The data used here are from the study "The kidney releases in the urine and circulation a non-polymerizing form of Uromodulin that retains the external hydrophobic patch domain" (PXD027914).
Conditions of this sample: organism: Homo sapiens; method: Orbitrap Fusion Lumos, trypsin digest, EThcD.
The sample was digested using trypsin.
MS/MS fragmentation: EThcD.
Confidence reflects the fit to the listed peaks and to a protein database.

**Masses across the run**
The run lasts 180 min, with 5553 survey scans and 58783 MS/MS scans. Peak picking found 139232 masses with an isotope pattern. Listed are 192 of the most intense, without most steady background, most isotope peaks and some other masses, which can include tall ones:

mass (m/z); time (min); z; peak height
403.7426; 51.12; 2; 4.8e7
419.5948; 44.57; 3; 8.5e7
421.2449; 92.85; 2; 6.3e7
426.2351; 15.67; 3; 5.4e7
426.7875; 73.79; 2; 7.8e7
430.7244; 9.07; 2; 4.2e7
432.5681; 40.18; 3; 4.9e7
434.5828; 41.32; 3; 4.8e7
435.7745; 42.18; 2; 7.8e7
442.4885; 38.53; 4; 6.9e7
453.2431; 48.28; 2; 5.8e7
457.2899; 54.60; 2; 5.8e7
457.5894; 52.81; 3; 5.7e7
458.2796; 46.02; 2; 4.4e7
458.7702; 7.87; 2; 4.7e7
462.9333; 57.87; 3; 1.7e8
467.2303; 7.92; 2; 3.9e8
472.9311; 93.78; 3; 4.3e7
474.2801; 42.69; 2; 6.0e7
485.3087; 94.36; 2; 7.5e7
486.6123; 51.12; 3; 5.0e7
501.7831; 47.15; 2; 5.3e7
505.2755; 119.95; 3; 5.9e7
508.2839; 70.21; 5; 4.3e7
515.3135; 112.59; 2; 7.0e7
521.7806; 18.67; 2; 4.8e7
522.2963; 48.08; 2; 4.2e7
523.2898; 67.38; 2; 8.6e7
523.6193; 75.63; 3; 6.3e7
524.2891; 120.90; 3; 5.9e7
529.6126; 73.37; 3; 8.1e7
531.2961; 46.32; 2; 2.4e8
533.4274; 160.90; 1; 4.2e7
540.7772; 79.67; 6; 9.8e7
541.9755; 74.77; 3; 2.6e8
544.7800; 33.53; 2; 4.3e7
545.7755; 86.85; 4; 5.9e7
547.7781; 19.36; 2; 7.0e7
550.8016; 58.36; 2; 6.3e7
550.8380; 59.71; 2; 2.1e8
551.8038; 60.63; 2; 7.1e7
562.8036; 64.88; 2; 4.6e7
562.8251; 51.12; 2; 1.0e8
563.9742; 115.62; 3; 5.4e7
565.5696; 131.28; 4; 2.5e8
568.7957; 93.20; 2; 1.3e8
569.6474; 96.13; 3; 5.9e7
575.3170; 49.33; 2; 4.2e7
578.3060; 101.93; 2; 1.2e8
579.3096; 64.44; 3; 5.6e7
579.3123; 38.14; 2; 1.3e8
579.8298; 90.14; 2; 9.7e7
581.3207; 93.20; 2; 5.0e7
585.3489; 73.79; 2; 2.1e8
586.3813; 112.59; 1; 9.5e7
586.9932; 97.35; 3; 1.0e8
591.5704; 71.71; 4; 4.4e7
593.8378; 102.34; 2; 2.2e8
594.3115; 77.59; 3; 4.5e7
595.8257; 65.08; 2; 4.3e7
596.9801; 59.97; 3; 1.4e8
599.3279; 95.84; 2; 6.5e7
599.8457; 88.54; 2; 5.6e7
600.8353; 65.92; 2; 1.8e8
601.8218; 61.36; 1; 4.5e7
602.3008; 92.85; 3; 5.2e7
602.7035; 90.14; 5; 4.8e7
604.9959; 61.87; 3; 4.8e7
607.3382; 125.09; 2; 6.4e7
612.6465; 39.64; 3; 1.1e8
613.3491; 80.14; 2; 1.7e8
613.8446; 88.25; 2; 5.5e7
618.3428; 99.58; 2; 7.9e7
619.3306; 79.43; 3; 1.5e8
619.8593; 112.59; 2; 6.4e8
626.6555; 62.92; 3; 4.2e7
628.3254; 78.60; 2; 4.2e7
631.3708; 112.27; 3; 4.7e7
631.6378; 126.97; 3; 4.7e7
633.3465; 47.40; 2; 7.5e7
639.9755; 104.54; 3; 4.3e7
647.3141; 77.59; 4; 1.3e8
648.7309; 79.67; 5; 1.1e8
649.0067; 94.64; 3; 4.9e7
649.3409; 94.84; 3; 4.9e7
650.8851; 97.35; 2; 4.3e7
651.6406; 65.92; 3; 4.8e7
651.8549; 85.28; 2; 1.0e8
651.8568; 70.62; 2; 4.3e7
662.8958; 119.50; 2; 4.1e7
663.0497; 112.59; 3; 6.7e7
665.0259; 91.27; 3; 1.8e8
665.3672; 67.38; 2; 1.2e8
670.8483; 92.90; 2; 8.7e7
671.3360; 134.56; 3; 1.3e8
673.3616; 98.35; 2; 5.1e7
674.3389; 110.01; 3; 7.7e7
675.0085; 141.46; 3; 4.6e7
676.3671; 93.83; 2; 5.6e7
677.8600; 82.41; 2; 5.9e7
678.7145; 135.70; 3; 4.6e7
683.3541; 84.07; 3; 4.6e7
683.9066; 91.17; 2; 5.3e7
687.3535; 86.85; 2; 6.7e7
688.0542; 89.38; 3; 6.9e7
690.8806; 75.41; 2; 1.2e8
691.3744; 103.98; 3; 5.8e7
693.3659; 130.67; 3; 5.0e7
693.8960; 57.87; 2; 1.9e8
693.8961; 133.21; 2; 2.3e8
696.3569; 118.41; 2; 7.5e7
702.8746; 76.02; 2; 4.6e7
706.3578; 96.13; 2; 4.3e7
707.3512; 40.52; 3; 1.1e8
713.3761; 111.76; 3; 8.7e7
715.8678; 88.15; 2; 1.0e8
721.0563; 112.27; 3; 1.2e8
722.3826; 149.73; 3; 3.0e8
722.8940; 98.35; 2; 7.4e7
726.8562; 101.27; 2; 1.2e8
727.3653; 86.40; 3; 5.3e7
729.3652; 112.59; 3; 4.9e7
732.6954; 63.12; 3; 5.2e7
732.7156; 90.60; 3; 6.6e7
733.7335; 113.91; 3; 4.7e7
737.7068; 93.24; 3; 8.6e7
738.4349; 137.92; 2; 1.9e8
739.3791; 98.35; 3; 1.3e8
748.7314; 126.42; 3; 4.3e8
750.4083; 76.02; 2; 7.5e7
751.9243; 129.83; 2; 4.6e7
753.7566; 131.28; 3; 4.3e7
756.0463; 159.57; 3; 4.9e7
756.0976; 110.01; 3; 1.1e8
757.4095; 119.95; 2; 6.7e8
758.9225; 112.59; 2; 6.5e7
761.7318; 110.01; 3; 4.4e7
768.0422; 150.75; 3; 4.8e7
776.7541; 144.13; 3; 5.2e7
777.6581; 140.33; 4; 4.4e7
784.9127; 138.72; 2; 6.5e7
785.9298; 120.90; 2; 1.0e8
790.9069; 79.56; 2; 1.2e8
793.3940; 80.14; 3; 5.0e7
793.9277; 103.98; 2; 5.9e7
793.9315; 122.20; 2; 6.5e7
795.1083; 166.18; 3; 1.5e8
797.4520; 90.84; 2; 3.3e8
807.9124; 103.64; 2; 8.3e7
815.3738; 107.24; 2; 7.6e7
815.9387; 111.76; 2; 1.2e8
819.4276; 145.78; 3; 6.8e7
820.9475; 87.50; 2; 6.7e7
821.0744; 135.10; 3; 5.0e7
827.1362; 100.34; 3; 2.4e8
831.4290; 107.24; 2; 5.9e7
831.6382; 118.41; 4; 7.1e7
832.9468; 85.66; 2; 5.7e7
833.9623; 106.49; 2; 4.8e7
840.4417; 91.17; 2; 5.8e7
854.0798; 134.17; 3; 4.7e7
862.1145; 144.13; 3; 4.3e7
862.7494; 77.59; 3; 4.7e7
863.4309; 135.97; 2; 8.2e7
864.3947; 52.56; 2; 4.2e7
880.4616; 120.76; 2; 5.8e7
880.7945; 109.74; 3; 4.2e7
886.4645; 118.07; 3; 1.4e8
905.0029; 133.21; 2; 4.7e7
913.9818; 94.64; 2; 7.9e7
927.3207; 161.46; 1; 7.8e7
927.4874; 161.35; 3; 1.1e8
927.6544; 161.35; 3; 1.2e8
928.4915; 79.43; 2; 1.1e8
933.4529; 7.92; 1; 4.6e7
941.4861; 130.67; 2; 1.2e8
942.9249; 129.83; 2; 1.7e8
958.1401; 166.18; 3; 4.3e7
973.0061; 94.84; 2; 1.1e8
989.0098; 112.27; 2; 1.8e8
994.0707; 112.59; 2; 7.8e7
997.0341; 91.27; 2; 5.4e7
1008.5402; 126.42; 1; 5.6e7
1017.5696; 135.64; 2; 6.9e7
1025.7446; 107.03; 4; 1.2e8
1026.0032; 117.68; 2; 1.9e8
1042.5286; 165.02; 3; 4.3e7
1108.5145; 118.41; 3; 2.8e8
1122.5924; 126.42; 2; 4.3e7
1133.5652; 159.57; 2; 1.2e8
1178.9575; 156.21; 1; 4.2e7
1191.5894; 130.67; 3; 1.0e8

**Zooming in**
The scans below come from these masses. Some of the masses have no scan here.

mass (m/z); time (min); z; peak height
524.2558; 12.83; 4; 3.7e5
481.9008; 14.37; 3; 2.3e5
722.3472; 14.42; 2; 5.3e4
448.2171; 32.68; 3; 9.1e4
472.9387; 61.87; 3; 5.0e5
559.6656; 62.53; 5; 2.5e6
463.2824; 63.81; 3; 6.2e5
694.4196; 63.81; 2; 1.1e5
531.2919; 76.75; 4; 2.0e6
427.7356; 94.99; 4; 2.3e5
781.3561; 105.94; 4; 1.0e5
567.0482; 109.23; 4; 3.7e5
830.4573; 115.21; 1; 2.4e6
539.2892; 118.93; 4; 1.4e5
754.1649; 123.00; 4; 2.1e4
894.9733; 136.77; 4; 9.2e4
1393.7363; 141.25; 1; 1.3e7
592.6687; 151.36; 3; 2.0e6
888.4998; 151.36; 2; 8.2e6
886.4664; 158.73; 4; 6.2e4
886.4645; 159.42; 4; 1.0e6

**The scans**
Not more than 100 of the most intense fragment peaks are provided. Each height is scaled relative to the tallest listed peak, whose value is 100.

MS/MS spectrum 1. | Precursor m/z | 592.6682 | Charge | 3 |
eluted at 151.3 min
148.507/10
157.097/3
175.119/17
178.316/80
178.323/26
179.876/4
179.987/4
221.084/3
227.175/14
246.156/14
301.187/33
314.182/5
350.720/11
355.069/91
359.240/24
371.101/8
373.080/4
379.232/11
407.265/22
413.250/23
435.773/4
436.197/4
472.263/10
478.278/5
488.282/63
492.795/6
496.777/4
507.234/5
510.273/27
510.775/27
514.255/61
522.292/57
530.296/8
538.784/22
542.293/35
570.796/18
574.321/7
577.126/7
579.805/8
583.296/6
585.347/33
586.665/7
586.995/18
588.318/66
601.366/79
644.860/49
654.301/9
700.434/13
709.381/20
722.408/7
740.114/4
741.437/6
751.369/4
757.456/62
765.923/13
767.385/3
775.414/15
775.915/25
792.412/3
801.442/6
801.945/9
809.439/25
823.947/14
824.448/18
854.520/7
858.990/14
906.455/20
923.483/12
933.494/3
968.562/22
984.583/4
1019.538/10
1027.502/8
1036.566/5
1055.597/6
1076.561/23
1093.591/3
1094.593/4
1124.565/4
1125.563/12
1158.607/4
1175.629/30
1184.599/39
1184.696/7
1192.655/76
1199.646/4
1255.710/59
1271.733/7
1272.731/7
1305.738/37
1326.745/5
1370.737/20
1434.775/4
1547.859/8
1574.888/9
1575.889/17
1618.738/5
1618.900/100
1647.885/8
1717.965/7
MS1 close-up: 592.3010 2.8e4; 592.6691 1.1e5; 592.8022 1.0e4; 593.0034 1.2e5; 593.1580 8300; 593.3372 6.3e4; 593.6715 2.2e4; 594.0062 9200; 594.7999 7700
Peptide matches:
1. LLYDSLSNLGVLEIAR (confident)
Assigned peaks:
157.097: int GV
175.119: y(1)
227.175: b(2)
246.156: y(2)
301.187: y(5)²⁺
350.720: y(6)²⁺
359.240: y(3)
379.232: y(7)²⁺
407.265: c(3)
435.773: y(8)²⁺
472.263: z(4)
488.282: y(4)
492.795: y(9)²⁺
522.292: c(4)
585.347: z(5)
586.665: parent-H2O³⁺
586.995: parent-NH3³⁺
601.366: y(5)
700.434: y(6)
722.408: c(6)
741.437: z(7)
757.456: y(7)
775.414: y(14)²⁺
775.915: y(14)²⁺ isotope
792.412: b(7)
809.439: c(7)
823.947: z(15)²⁺
824.448: z(15)²⁺ isotope
854.520: z(8)
906.455: b(8)
923.483: c(8)
968.562: z(9)
984.583: y(9)
1019.538: b(9)
1036.566: c(9)
1055.597: z(10)
1076.561: b(10)
1093.591: c(10)
1094.593: c(10) isotope
1158.607: b(11)-NH3
1175.629: b(11)
1184.696: y(11)
1192.655: c(11)
1255.710: z(12)
1271.733: y(12)
1272.731: y(12) isotope
1305.738: c(12)
1370.737: z(13)
1434.775: c(13)
1547.859: c(14)
1618.900: c(15)
1647.885: z(15)+H

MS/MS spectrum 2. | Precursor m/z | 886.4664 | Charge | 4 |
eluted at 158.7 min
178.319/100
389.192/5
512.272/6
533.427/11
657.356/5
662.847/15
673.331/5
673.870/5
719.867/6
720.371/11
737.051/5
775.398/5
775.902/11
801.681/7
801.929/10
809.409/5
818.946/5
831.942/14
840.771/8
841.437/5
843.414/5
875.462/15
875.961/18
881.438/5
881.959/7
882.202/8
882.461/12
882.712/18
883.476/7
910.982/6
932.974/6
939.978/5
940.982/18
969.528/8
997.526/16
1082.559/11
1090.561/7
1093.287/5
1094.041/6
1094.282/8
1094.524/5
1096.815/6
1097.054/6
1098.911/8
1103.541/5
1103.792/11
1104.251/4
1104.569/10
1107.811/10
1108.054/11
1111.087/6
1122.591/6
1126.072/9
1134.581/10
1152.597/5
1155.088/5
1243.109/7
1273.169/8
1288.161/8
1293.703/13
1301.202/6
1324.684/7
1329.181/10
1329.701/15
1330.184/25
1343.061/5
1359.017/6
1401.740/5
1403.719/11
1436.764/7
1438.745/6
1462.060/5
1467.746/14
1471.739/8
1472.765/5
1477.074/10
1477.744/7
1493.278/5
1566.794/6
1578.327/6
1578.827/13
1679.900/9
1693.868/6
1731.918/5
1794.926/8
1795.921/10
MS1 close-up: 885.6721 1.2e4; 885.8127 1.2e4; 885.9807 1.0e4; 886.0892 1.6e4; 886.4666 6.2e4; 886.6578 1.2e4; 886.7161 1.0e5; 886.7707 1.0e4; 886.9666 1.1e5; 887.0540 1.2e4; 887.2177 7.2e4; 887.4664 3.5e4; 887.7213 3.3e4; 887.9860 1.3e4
Peptide matches:
1. AYHWPALLAPVGSWIDTPLNQPVDFAGTPRPR (confident)
Assigned peaks:
389.192: c(3)
512.272: b(9)²⁺
662.847: z(12)²⁺
719.867: z(13)²⁺
775.398: b(14)²⁺
775.902: y(14)-NH3²⁺
831.942: b(15)²⁺
840.771: y(23)³⁺
875.462: z(16)²⁺
875.961: z(16)²⁺ isotope
881.959: parent-H2O⁴⁺
882.202: parent-NH3⁴⁺
883.476: y(16)²⁺
932.974: z(17)²⁺
939.978: b(17)²⁺
940.982: y(17)²⁺
969.528: c(8)
997.526: y(18)²⁺
1082.559: z(19)²⁺
1090.561: y(19)²⁺
1126.072: z(20)²⁺
1152.597: z(31)³⁺
1288.161: z(24)²⁺
1293.703: c(12)
1324.684: z(12)
1330.184: c(24)²⁺
1403.719: c(25)²⁺
1436.764: z(27)²⁺
1467.746: c(27)²⁺
1578.327: z(29)²⁺
1578.827: z(29)²⁺ isotope
1679.900: c(15)
1794.926: c(16)
1795.921: c(16) isotope

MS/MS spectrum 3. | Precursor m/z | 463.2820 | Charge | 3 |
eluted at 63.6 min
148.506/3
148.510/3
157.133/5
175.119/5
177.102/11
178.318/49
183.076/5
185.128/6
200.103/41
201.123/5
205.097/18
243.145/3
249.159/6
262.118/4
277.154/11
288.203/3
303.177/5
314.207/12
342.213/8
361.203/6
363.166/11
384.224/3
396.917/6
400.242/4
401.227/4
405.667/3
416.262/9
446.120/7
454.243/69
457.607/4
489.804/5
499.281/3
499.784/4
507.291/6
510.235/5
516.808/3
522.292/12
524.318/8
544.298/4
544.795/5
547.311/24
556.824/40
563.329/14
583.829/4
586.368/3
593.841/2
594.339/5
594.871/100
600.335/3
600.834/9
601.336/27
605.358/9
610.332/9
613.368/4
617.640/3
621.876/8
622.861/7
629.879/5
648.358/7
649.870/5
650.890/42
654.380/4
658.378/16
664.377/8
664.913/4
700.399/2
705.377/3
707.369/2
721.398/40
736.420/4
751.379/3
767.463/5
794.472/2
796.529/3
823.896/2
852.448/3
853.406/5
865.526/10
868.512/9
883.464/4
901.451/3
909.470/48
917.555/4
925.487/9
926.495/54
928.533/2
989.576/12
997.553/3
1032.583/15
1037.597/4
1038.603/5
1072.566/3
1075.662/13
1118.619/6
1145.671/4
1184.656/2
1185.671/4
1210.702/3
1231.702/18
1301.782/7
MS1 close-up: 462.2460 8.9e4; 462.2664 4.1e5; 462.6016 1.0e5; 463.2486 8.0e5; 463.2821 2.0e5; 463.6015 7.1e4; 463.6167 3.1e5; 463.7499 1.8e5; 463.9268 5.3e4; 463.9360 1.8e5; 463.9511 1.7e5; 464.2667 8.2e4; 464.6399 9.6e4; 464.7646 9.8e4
Peptide matches:
1. AQPLPKPPADLLK (confident)
Assigned peaks:
183.076: b(2)-NH3
200.103: b(2)
396.917: y(11)³⁺
457.607: parent-NH3³⁺
489.804: y(9)²⁺
499.281: b(10)-H2O²⁺
507.291: b(5)
524.318: c(5)
594.871: y(11)²⁺
629.879: c(12)²⁺
650.890: z(12)²⁺
736.420: y(7)-NH3
865.526: z(8)
917.555: c(9)
997.553: b(10)-H2O
1032.583: c(10)
1075.662: z(10)
1145.671: c(11)
1301.782: z(12)+H

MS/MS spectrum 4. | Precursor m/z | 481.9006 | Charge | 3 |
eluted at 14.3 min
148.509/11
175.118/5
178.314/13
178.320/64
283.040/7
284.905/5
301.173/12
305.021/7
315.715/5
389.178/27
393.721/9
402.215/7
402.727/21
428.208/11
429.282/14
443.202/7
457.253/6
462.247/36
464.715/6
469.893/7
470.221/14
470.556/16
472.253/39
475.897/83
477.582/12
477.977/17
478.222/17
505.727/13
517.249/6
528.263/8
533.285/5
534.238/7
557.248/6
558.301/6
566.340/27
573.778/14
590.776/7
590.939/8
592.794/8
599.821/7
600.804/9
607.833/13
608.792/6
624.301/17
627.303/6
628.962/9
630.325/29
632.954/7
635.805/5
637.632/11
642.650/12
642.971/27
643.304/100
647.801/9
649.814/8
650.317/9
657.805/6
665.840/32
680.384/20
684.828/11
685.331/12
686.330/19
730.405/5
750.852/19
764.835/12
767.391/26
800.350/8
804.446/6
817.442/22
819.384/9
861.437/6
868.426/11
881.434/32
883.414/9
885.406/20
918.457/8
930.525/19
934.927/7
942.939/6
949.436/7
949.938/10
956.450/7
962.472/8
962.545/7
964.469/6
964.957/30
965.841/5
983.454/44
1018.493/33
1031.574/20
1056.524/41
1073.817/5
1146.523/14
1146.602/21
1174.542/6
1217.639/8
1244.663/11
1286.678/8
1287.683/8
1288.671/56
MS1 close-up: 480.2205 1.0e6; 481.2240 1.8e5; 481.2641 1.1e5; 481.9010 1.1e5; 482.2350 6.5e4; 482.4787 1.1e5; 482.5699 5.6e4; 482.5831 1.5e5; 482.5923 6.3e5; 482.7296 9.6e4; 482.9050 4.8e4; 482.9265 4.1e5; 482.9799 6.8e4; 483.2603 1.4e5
Peptide matches:
1. ENQEPPRDYAPK (confident)
Assigned peaks:
389.178: c(3)
462.247: z(4)
472.253: y(8)²⁺
475.897: parent-H2O³⁺
528.263: y(9)-NH3²⁺
592.794: z(10)²⁺
600.804: y(10)²⁺
649.814: z(11)²⁺
650.317: z(11)²⁺ isotope
657.805: c(11)²⁺
868.426: c(7)
983.454: c(8)
1056.524: z(9)
1146.523: c(9)

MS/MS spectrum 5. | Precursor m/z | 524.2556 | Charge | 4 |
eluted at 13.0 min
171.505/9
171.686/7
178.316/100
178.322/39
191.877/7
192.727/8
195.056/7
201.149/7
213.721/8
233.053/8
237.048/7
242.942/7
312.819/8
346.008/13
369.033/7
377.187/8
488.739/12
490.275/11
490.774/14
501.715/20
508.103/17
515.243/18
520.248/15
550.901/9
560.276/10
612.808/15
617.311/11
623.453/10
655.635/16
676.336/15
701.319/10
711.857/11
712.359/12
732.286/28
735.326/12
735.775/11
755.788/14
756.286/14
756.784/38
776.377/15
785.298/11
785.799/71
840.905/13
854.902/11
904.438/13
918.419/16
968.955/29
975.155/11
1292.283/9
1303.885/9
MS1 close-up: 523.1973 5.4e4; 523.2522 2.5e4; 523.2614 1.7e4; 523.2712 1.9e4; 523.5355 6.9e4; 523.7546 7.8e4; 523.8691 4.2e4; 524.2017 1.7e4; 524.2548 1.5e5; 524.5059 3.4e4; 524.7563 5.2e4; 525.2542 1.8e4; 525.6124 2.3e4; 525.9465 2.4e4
Peptide matches:
1. LEQLGHQRDEQAEQQER (probable)
Assigned peaks:
490.275: c(8)²⁺
560.276: y(4)
655.635: z(16)³⁺
676.336: c(11)²⁺
711.857: c(12)²⁺
712.359: c(12)²⁺ isotope
776.377: c(13)²⁺
904.438: c(15)²⁺
918.419: z(15)²⁺
968.955: c(16)²⁺

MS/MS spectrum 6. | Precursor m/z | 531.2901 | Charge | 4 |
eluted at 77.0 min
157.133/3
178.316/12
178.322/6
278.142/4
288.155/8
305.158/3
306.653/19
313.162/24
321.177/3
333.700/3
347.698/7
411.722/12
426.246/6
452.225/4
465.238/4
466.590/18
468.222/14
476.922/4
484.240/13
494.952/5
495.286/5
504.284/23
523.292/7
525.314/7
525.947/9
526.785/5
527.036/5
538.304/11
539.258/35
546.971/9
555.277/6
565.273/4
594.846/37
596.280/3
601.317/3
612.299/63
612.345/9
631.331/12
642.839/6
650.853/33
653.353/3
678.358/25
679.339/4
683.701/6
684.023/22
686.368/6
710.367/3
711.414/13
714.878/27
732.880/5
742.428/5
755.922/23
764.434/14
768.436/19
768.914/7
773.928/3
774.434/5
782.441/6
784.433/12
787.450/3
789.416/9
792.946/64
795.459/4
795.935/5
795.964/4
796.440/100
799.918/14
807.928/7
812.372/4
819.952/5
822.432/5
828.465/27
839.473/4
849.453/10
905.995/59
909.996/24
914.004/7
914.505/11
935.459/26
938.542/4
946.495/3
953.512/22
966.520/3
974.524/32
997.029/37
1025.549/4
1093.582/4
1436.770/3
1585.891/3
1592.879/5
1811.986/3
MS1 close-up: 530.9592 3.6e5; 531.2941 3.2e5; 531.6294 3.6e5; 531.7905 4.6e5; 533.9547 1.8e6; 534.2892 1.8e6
Peptide matches:
1. GTHLVSVGAVHLEPLGAYSSK (confident)
Assigned peaks:
278.142: y(5)²⁺
305.158: z(3)
306.653: y(6)²⁺
313.162: c(3)
321.177: y(3)
347.698: b(7)²⁺
426.246: c(4)
466.590: b(14)³⁺
468.222: z(4)
476.922: y(14)³⁺
484.240: y(4)
504.284: b(15)³⁺
523.292: b(16)³⁺
525.314: c(5)
526.785: parent-H2O⁴⁺
527.036: parent-NH3⁴⁺
538.304: c(11)²⁺
539.258: z(5)
546.971: b(17)³⁺
555.277: y(5)
594.846: c(12)²⁺
596.280: z(6)
601.317: y(11)²⁺
612.299: y(6)
612.345: c(6)
642.839: z(12)²⁺
650.853: b(13)²⁺
678.358: z(13)²⁺
683.701: z(20)³⁺
686.368: y(13)²⁺
710.367: z(7)+H
711.414: c(7)
714.878: y(14)²⁺
755.922: b(15)²⁺
764.434: c(15)²⁺
768.436: c(8)
784.433: b(16)²⁺
792.946: c(16)²⁺
799.918: z(16)²⁺
807.928: y(16)²⁺
819.952: b(17)²⁺
822.432: y(8)
828.465: c(17)²⁺
839.473: c(9)
849.453: z(17)²⁺
905.995: z(18)²⁺
909.996: c(18)²⁺
914.004: y(18)²⁺
914.505: y(18)²⁺ isotope
935.459: z(9)
938.542: c(10)
953.512: c(19)²⁺
974.524: z(19)²⁺
997.029: c(20)²⁺
1811.986: z(18)+H

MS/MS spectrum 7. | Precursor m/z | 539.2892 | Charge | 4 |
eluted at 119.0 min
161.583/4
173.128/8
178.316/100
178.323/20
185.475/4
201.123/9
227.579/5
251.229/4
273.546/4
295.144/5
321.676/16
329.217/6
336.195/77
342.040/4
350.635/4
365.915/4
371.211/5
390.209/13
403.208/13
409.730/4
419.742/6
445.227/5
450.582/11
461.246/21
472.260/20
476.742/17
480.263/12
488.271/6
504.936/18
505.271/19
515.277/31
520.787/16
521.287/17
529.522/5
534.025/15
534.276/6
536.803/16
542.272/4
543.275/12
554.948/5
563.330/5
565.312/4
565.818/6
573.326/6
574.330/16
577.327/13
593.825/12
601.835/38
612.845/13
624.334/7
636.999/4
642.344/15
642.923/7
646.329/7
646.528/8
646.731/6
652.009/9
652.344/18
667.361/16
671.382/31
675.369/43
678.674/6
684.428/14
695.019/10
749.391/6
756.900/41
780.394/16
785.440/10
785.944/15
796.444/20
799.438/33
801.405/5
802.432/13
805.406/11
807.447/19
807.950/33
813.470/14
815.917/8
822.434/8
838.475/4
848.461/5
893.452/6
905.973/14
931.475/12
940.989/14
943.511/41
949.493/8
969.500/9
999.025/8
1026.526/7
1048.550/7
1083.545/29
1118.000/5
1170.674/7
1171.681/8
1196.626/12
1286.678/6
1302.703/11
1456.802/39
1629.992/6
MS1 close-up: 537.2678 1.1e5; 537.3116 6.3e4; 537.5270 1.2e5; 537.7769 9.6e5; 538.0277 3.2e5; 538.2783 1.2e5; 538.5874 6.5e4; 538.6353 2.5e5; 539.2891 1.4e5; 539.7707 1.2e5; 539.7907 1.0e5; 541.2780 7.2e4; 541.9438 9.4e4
Peptide matches:
1. SLGADVVYFGGLHPEAGPLVR (possible)
2. SIGADVVYFGGLHPEAGPLVR (possible)
The I/L forms fit the peaks equally well.
Assigned peaks, taking the likeliest candidate:
173.128: a(2)
201.123: b(2)
371.211: y(7)²⁺
419.742: y(8)²⁺
450.582: y(13)³⁺
480.263: z(9)²⁺
488.271: y(9)²⁺
504.936: y(14)³⁺
505.271: y(14)³⁺ isotope
536.803: z(10)²⁺
543.275: b(6)
565.312: z(11)²⁺
565.818: z(11)²⁺ isotope
573.326: y(11)²⁺
593.825: z(12)²⁺
601.835: y(12)²⁺
624.334: b(7)-H2O
642.344: b(7)
652.009: y(19)³⁺
652.344: y(19)³⁺ isotope
675.369: y(13)²⁺
756.900: y(14)²⁺
780.394: c(15)²⁺
805.406: b(8)
815.917: c(16)²⁺
822.434: c(8)
838.475: y(8)
949.493: c(19)²⁺
969.500: c(9)
999.025: c(20)²⁺
1026.526: c(10)
1083.545: c(11)
1196.626: c(12)
Probably mixed in: TPILIEEFPIASQR, charge 3, m/z 538.64; its peaks: y(3) 390.209, y(4) 461.246, y(5) 574.330, y(6) 671.382, b(7) 796.444, b(8) 943.511, y(11) 1302.703

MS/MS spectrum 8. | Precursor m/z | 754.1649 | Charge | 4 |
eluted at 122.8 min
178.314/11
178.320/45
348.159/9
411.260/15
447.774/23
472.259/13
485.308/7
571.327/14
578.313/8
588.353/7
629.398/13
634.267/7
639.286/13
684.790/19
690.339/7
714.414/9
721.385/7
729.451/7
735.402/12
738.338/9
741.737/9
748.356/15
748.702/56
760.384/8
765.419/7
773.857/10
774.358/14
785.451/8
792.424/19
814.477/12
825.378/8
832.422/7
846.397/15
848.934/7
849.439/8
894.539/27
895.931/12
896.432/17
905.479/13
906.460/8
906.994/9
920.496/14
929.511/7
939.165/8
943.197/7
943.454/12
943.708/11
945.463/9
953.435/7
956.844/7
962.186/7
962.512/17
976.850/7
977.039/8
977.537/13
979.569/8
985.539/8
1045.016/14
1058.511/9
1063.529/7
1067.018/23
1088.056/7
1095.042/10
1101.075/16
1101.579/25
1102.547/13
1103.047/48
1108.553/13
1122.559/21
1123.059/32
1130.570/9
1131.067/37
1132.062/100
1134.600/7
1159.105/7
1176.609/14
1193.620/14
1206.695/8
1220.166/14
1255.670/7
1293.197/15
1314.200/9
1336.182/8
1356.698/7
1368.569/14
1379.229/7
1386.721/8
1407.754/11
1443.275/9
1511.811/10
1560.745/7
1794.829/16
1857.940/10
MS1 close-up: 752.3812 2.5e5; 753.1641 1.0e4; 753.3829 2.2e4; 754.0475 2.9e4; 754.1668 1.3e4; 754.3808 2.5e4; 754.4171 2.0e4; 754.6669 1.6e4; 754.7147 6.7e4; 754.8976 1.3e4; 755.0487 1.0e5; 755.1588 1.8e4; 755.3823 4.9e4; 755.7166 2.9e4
Peptide matches:
1. ALGELKANDLDKTPQISGALSVAQFDLAK (unlikely)
Assigned peaks:
629.398: c(6)
721.385: y(6)
765.419: y(15)-H2O²⁺
792.424: y(7)
814.477: c(8)
929.511: c(9)
962.186: c(28)³⁺
962.512: z(9)
1101.075: z(21)²⁺
1101.579: z(21)²⁺ isotope
1193.620: z(23)²⁺
1293.197: c(25)²⁺
1314.200: z(25)²⁺

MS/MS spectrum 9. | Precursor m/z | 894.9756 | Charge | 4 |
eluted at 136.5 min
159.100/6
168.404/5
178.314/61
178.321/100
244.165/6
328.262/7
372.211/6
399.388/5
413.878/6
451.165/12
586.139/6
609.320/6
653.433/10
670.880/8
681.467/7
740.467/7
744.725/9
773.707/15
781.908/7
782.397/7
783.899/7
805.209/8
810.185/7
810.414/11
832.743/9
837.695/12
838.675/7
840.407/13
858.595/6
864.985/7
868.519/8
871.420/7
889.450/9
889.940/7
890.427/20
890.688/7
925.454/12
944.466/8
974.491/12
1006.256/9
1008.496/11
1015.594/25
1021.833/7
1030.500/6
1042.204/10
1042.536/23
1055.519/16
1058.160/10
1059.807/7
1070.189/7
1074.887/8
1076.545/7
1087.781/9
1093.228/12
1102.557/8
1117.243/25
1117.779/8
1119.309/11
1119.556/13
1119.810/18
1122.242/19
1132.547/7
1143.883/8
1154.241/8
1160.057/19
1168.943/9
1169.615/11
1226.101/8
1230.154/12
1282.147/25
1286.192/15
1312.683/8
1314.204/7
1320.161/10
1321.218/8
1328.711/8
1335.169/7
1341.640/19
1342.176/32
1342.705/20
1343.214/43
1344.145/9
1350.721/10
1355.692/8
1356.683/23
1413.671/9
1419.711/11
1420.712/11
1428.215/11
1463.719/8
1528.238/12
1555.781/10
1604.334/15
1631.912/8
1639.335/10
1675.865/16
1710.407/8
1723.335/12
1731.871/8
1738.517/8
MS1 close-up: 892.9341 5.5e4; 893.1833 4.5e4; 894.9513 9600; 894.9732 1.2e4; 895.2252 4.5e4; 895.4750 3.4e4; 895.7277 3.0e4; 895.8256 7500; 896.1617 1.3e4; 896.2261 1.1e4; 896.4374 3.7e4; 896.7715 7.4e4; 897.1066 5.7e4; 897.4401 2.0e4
Peptide matches:
1. IVAAPALSQFKPVEYLPGEALQTEEQLHEAAAR (confident)
Assigned peaks:
159.100: z(1)
372.211: z(4)
653.433: c(7)
740.467: c(8)
783.899: y(14)²⁺
840.407: z(15)²⁺
868.519: c(9)
925.454: y(17)²⁺
1008.496: z(9)
1015.594: c(10)
1042.536: y(28)³⁺
1055.519: z(19)²⁺
1074.887: y(29)³⁺
1093.228: c(30)³⁺
1122.242: y(31)³⁺
1226.101: y(22)²⁺
1282.147: z(23)²⁺
1355.692: z(24)²⁺
1419.711: z(25)²⁺
1631.912: c(15)
1710.407: c(32)²⁺

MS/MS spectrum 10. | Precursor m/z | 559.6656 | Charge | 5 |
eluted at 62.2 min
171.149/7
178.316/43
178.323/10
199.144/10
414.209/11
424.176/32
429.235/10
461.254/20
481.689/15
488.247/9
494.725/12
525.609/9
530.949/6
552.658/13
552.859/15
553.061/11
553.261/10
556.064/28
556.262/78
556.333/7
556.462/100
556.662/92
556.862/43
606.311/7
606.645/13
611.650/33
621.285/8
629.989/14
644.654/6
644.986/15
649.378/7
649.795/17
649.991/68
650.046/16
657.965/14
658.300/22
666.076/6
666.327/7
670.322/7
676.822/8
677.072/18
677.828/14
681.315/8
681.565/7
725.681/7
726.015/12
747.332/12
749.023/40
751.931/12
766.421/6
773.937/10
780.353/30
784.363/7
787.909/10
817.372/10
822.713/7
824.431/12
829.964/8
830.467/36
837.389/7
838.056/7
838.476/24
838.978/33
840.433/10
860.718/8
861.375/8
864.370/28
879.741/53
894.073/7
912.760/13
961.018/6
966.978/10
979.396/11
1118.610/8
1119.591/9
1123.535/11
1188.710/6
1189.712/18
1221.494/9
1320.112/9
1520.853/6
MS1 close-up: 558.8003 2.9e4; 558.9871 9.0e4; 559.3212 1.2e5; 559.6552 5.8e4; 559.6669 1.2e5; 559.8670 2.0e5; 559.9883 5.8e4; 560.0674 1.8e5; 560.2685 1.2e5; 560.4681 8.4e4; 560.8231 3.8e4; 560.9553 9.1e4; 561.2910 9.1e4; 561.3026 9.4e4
Peptide matches:
1. VVMNC(+57.02)NEDGGQTVYHIHMHVLGQR (possible)
Assigned peaks:
171.149: a(2)
199.144: b(2)
461.254: c(4)
525.609: z(13)³⁺
530.949: y(13)³⁺
556.064: parent-H2O⁵⁺
556.262: parent-NH3⁵⁺
556.333: z(5)
556.462: parent-NH3⁵⁺ isotope
556.662: parent-NH3⁵⁺ 2nd isotope
556.862: parent-NH3⁵⁺ 3rd isotope
611.650: y(16)³⁺
621.285: c(5)
644.654: z(17)³⁺
649.991: y(17)³⁺
657.965: c(17)³⁺
658.300: c(17)³⁺ isotope
725.681: z(19)³⁺
726.015: z(19)³⁺ isotope
747.332: c(19)³⁺
780.353: c(20)³⁺
784.363: y(20)³⁺
787.909: z(13)²⁺
824.431: z(7)
860.718: z(22)³⁺
861.375: c(15)²⁺
864.370: c(7)
879.741: c(23)³⁺
979.396: c(8)
1221.494: c(11)

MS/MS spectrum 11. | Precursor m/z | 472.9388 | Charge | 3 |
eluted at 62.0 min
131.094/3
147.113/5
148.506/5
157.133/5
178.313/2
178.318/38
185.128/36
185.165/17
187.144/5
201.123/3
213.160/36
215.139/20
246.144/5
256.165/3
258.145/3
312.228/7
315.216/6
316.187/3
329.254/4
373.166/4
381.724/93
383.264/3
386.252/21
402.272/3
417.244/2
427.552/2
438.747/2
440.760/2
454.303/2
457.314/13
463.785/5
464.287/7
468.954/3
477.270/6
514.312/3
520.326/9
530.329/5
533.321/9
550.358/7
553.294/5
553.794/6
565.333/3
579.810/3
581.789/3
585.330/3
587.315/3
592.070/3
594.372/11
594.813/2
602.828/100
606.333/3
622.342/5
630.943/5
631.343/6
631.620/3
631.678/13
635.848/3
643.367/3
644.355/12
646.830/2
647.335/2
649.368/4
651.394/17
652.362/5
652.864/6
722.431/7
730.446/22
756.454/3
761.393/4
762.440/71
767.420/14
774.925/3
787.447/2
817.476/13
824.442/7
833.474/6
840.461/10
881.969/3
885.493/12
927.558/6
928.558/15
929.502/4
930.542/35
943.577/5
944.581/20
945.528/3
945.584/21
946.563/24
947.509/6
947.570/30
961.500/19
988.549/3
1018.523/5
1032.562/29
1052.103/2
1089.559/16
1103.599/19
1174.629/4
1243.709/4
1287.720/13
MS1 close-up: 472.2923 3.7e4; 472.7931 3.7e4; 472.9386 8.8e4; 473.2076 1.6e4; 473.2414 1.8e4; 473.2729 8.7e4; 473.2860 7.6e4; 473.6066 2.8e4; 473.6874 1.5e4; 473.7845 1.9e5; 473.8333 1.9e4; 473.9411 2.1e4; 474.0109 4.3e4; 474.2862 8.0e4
Peptide matches:
1. IVVAGHGAYFAAIK (confident)
Assigned peaks:
131.094: z(1)
147.113: y(1)
185.165: a(2)
213.160: b(2)
256.165: int AAI
312.228: b(3)
315.216: z(3)
329.254: c(3)
383.264: b(4)
386.252: z(4)
402.272: y(4)
457.314: c(5)
533.321: z(5)
553.294: y(11)²⁺
553.794: y(11)²⁺ isotope
594.372: c(6)
594.813: z(12)²⁺
602.828: y(12)²⁺
635.848: b(13)²⁺
651.394: c(7)
652.362: y(13)²⁺
652.864: y(13)²⁺ isotope
722.431: c(8)
767.420: z(7)
824.442: z(8)
840.461: y(8)
885.493: c(9)
961.500: z(9)
1018.523: z(10)
1032.562: c(10)
1089.559: z(11)
1103.599: c(11)
1174.629: c(12)
1287.720: c(13)

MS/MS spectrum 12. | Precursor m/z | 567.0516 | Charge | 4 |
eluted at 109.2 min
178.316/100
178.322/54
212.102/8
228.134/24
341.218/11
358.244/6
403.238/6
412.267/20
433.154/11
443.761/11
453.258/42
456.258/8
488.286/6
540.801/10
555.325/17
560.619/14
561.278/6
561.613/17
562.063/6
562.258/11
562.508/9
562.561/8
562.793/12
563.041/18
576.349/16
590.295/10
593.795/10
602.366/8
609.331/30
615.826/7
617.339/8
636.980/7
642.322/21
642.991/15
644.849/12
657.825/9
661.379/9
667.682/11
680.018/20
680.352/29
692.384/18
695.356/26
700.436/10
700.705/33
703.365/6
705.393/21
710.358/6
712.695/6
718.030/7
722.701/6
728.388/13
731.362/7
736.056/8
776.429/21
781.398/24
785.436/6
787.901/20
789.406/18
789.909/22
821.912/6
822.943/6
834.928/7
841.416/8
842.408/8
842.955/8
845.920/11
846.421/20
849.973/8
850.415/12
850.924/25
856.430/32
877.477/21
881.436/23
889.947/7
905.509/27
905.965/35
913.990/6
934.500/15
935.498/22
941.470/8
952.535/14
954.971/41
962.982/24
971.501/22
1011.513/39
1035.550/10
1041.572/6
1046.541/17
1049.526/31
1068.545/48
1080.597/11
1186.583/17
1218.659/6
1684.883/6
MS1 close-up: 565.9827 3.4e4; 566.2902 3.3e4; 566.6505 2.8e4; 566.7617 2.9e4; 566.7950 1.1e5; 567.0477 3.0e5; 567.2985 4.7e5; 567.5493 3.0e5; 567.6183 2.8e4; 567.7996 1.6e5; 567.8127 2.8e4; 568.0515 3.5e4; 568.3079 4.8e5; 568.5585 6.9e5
Peptide matches:
1. VQLFVDGTPGRTQVSTFTPSK (likely)
Assigned peaks:
228.134: b(2)
341.218: b(3)
358.244: c(3)
488.286: b(4)
562.793: parent-NH3⁴⁺
563.041: parent-NH3⁴⁺ isotope
636.980: z(18)³⁺
642.322: y(18)³⁺
644.849: c(12)²⁺
680.018: y(19)³⁺
680.352: y(6)
695.356: z(13)²⁺
703.365: y(13)²⁺
722.701: y(20)³⁺
776.429: c(7)
834.928: b(16)-H2O²⁺
877.477: c(8)
881.436: z(17)²⁺
954.971: z(18)²⁺
962.982: y(18)²⁺
1011.513: z(19)²⁺
1068.545: c(20)²⁺

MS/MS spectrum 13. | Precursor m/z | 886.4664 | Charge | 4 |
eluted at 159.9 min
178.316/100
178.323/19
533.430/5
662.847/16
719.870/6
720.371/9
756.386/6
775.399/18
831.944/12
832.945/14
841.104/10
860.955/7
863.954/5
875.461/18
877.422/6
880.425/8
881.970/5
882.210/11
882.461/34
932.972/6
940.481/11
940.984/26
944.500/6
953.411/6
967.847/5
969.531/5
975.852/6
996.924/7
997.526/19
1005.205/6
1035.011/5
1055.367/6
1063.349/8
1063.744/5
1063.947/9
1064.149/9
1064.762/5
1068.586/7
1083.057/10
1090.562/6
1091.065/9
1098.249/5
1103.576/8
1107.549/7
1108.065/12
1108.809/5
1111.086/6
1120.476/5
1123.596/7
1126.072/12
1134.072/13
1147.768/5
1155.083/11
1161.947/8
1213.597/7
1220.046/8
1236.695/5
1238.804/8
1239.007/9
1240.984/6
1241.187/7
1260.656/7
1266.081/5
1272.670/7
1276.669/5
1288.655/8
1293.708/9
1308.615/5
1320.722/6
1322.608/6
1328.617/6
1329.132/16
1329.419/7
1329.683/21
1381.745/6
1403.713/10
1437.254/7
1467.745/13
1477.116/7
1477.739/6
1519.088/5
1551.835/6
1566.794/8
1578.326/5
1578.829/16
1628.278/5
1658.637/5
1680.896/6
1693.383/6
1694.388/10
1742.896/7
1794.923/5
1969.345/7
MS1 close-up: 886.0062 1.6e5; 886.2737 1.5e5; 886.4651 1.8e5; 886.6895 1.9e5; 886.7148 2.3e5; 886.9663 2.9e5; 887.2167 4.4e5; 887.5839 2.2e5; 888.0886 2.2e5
The same precursor as scan 2. Shared peaks include scan 2's y(18)²⁺, y(19)²⁺, z(12)²⁺, z(13)²⁺, z(16)²⁺, z(17)²⁺, z(20)²⁺ and z(29)²⁺.
Peptide matches:
1. AYHWPALLAPVGSWIDTPLNQPVDFAGTPRPR (confident)
Assigned peaks:
662.847: z(12)²⁺
719.870: z(13)²⁺
720.371: z(13)²⁺ isotope
756.386: y(20)³⁺
775.399: b(14)²⁺
831.944: b(15)²⁺
832.945: y(15)²⁺
875.461: z(16)²⁺
881.970: parent-H2O⁴⁺
882.210: parent-NH3⁴⁺
882.461: parent-NH3⁴⁺ isotope
932.972: z(17)²⁺
940.984: y(17)²⁺
969.531: c(8)
997.526: y(18)²⁺
1090.562: y(19)²⁺
1091.065: y(19)²⁺ isotope
1098.249: z(30)³⁺
1103.576: y(30)³⁺
1126.072: z(20)²⁺
1134.072: y(20)²⁺
1236.695: c(11)
1260.656: y(23)²⁺
1272.670: c(23)²⁺
1276.669: b(12)
1293.708: c(12)
1403.713: c(25)²⁺
1467.745: c(27)²⁺
1551.835: z(14)
1566.794: c(14)
1578.326: z(29)²⁺
1578.829: z(29)²⁺ isotope
1693.383: c(31)²⁺
1794.923: c(16)

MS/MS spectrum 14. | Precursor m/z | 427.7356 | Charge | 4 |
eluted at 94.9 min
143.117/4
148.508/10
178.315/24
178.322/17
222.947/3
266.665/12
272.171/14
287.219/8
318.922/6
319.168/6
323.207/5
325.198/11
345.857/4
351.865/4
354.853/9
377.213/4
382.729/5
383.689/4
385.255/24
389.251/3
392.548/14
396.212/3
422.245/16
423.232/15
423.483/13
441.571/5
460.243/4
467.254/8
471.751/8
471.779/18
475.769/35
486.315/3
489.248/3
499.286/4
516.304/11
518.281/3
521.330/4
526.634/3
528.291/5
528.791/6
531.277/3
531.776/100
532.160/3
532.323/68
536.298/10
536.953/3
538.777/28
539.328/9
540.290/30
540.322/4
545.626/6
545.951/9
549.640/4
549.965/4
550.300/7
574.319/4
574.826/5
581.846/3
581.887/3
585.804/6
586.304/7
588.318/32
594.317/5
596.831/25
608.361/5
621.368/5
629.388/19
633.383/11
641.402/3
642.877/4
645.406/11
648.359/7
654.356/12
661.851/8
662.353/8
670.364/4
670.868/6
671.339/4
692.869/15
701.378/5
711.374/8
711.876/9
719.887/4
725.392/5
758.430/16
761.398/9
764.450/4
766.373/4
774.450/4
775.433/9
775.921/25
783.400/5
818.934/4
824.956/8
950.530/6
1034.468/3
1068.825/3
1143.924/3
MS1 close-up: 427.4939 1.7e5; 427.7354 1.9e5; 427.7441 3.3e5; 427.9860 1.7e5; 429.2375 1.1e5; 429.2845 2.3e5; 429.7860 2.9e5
Peptide matches:
1. GLHLTDEVGHFILTR (confident)
Assigned peaks:
143.117: a(2)
319.168: b(6)²⁺
325.198: c(3)
383.689: b(7)²⁺
389.251: y(3)
396.212: y(10)³⁺
422.245: y(7)²⁺
423.232: parent-H2O⁴⁺
423.483: parent-H2O⁴⁺ isotope
471.779: y(8)²⁺
486.315: z(4)
528.291: z(9)²⁺
528.791: z(9)²⁺ isotope
536.298: y(9)²⁺
538.777: c(10)²⁺
539.328: c(5)
545.626: z(14)³⁺
585.804: z(10)²⁺
586.304: z(10)²⁺ isotope
633.383: z(5)
654.356: c(6)
692.869: z(12)²⁺
725.392: c(13)²⁺
761.398: z(13)²⁺
766.373: b(7)
775.921: c(14)²⁺
783.400: c(7)

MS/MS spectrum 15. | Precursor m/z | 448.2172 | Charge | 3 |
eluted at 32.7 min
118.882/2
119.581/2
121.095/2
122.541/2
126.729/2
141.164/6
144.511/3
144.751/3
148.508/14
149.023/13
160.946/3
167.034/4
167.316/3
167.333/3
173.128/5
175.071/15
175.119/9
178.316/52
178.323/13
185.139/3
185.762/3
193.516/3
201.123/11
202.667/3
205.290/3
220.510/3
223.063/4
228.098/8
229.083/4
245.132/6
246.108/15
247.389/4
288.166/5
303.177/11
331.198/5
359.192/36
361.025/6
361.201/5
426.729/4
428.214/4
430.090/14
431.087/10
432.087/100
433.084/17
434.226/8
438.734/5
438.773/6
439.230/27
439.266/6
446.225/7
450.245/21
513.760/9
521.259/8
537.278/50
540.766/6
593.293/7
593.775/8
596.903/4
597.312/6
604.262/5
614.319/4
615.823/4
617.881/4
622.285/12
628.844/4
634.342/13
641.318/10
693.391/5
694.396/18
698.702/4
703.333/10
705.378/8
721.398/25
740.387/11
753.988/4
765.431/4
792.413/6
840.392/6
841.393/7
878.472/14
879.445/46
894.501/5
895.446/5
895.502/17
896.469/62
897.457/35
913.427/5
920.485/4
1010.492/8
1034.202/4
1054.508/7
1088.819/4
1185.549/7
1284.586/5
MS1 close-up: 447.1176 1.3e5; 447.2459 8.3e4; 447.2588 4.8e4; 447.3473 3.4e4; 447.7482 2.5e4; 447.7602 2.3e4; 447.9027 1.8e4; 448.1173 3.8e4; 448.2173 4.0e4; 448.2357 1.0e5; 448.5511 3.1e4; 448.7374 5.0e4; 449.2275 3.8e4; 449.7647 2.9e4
Peptide matches:
1. VGC(+57.02)IGHVDAAGMR (probable)
Assigned peaks:
175.119: y(1)
428.214: c(8)²⁺
513.760: y(10)²⁺
593.775: y(11)²⁺
604.262: z(6)
622.285: y(12)²⁺
641.318: c(6)
703.333: z(7)
740.387: c(7)
840.392: z(8)
841.393: z(8)+H
913.427: y(9)
1010.492: z(10)
1054.508: c(11)
1185.549: c(12)
Probably mixed in: SSALSFGAR, charge 2, m/z 448.24; its peaks: b(2) 175.071, b(3) 246.108, y(3) 303.177, b(4) 359.192, b(5) 446.225, y(4) 450.245, y(5) 537.278, b(6) 593.293, y(7) 721.398

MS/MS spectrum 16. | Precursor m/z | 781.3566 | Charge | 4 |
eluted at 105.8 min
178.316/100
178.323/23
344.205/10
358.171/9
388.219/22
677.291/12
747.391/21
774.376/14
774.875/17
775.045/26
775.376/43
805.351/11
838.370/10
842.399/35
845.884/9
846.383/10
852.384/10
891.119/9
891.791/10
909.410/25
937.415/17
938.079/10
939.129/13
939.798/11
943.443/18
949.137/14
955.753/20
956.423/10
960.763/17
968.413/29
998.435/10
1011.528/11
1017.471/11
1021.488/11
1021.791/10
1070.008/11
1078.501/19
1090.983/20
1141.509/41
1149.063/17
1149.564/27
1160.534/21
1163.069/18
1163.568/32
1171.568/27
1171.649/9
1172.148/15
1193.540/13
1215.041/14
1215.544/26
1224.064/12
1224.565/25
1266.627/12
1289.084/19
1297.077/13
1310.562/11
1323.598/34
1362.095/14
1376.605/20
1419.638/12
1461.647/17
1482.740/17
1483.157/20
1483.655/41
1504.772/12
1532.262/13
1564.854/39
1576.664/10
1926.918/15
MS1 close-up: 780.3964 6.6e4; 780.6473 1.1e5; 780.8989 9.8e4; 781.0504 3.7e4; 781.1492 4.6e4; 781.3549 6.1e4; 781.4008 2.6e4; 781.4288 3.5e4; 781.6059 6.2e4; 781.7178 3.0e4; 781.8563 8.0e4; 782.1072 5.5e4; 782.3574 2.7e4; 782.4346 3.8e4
Peptide matches:
1. LEAGC(+57.02)EQYDLHQDLQHPETFYMLER (confident)
Assigned peaks:
388.219: c(4)
677.291: c(6)
774.376: z(12)²⁺
774.875: z(12)²⁺ isotope
805.351: c(7)
842.399: z(6)
909.410: c(15)²⁺
943.443: z(7)
960.763: y(23)³⁺
968.413: c(8)
998.435: z(24)³⁺
1078.501: z(17)²⁺
1090.983: c(18)²⁺
1141.509: c(19)²⁺
1215.041: c(20)²⁺
1215.544: c(20)²⁺ isotope
1224.064: z(19)²⁺
1224.565: z(19)²⁺ isotope
1362.095: c(22)²⁺
1376.605: y(21)²⁺
1461.647: c(12)
1483.157: c(24)²⁺
1483.655: c(24)²⁺ isotope
1576.664: c(13)

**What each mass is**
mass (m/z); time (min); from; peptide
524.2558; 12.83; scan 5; LEQLGHQRDEQAEQQER
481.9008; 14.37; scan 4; ENQEPPRDYAPK
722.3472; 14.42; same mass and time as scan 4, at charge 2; ENQEPPRDYAPK
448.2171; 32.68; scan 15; VGC(+57.02)IGHVDAAGMR
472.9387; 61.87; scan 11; IVVAGHGAYFAAIK
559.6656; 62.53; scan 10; VVMNC(+57.02)NEDGGQTVYHIHMHVLGQR (only a guess)
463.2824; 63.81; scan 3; AQPLPKPPADLLK
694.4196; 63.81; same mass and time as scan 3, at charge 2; AQPLPKPPADLLK
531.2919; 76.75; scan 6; GTHLVSVGAVHLEPLGAYSSK
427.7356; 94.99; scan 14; GLHLTDEVGHFILTR
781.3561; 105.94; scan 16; LEAGC(+57.02)EQYDLHQDLQHPETFYMLER
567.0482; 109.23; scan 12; VQLFVDGTPGRTQVSTFTPSK (uncertain)
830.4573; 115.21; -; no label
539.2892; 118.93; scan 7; SLGADVVYFGGLHPEAGPLVR (I or L uncertain)
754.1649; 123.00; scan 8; ALGELKANDLDKTPQISGALSVAQFDLAK (only a guess)
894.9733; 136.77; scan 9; IVAAPALSQFKPVEYLPGEALQTEEQLHEAAAR
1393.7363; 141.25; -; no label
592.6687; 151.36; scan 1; LLYDSLSNLGVLEIAR
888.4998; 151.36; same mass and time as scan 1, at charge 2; LLYDSLSNLGVLEIAR
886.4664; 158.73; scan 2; AYHWPALLAPVGSWIDTPLNQPVDFAGTPRPR
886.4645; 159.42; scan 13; AYHWPALLAPVGSWIDTPLNQPVDFAGTPRPR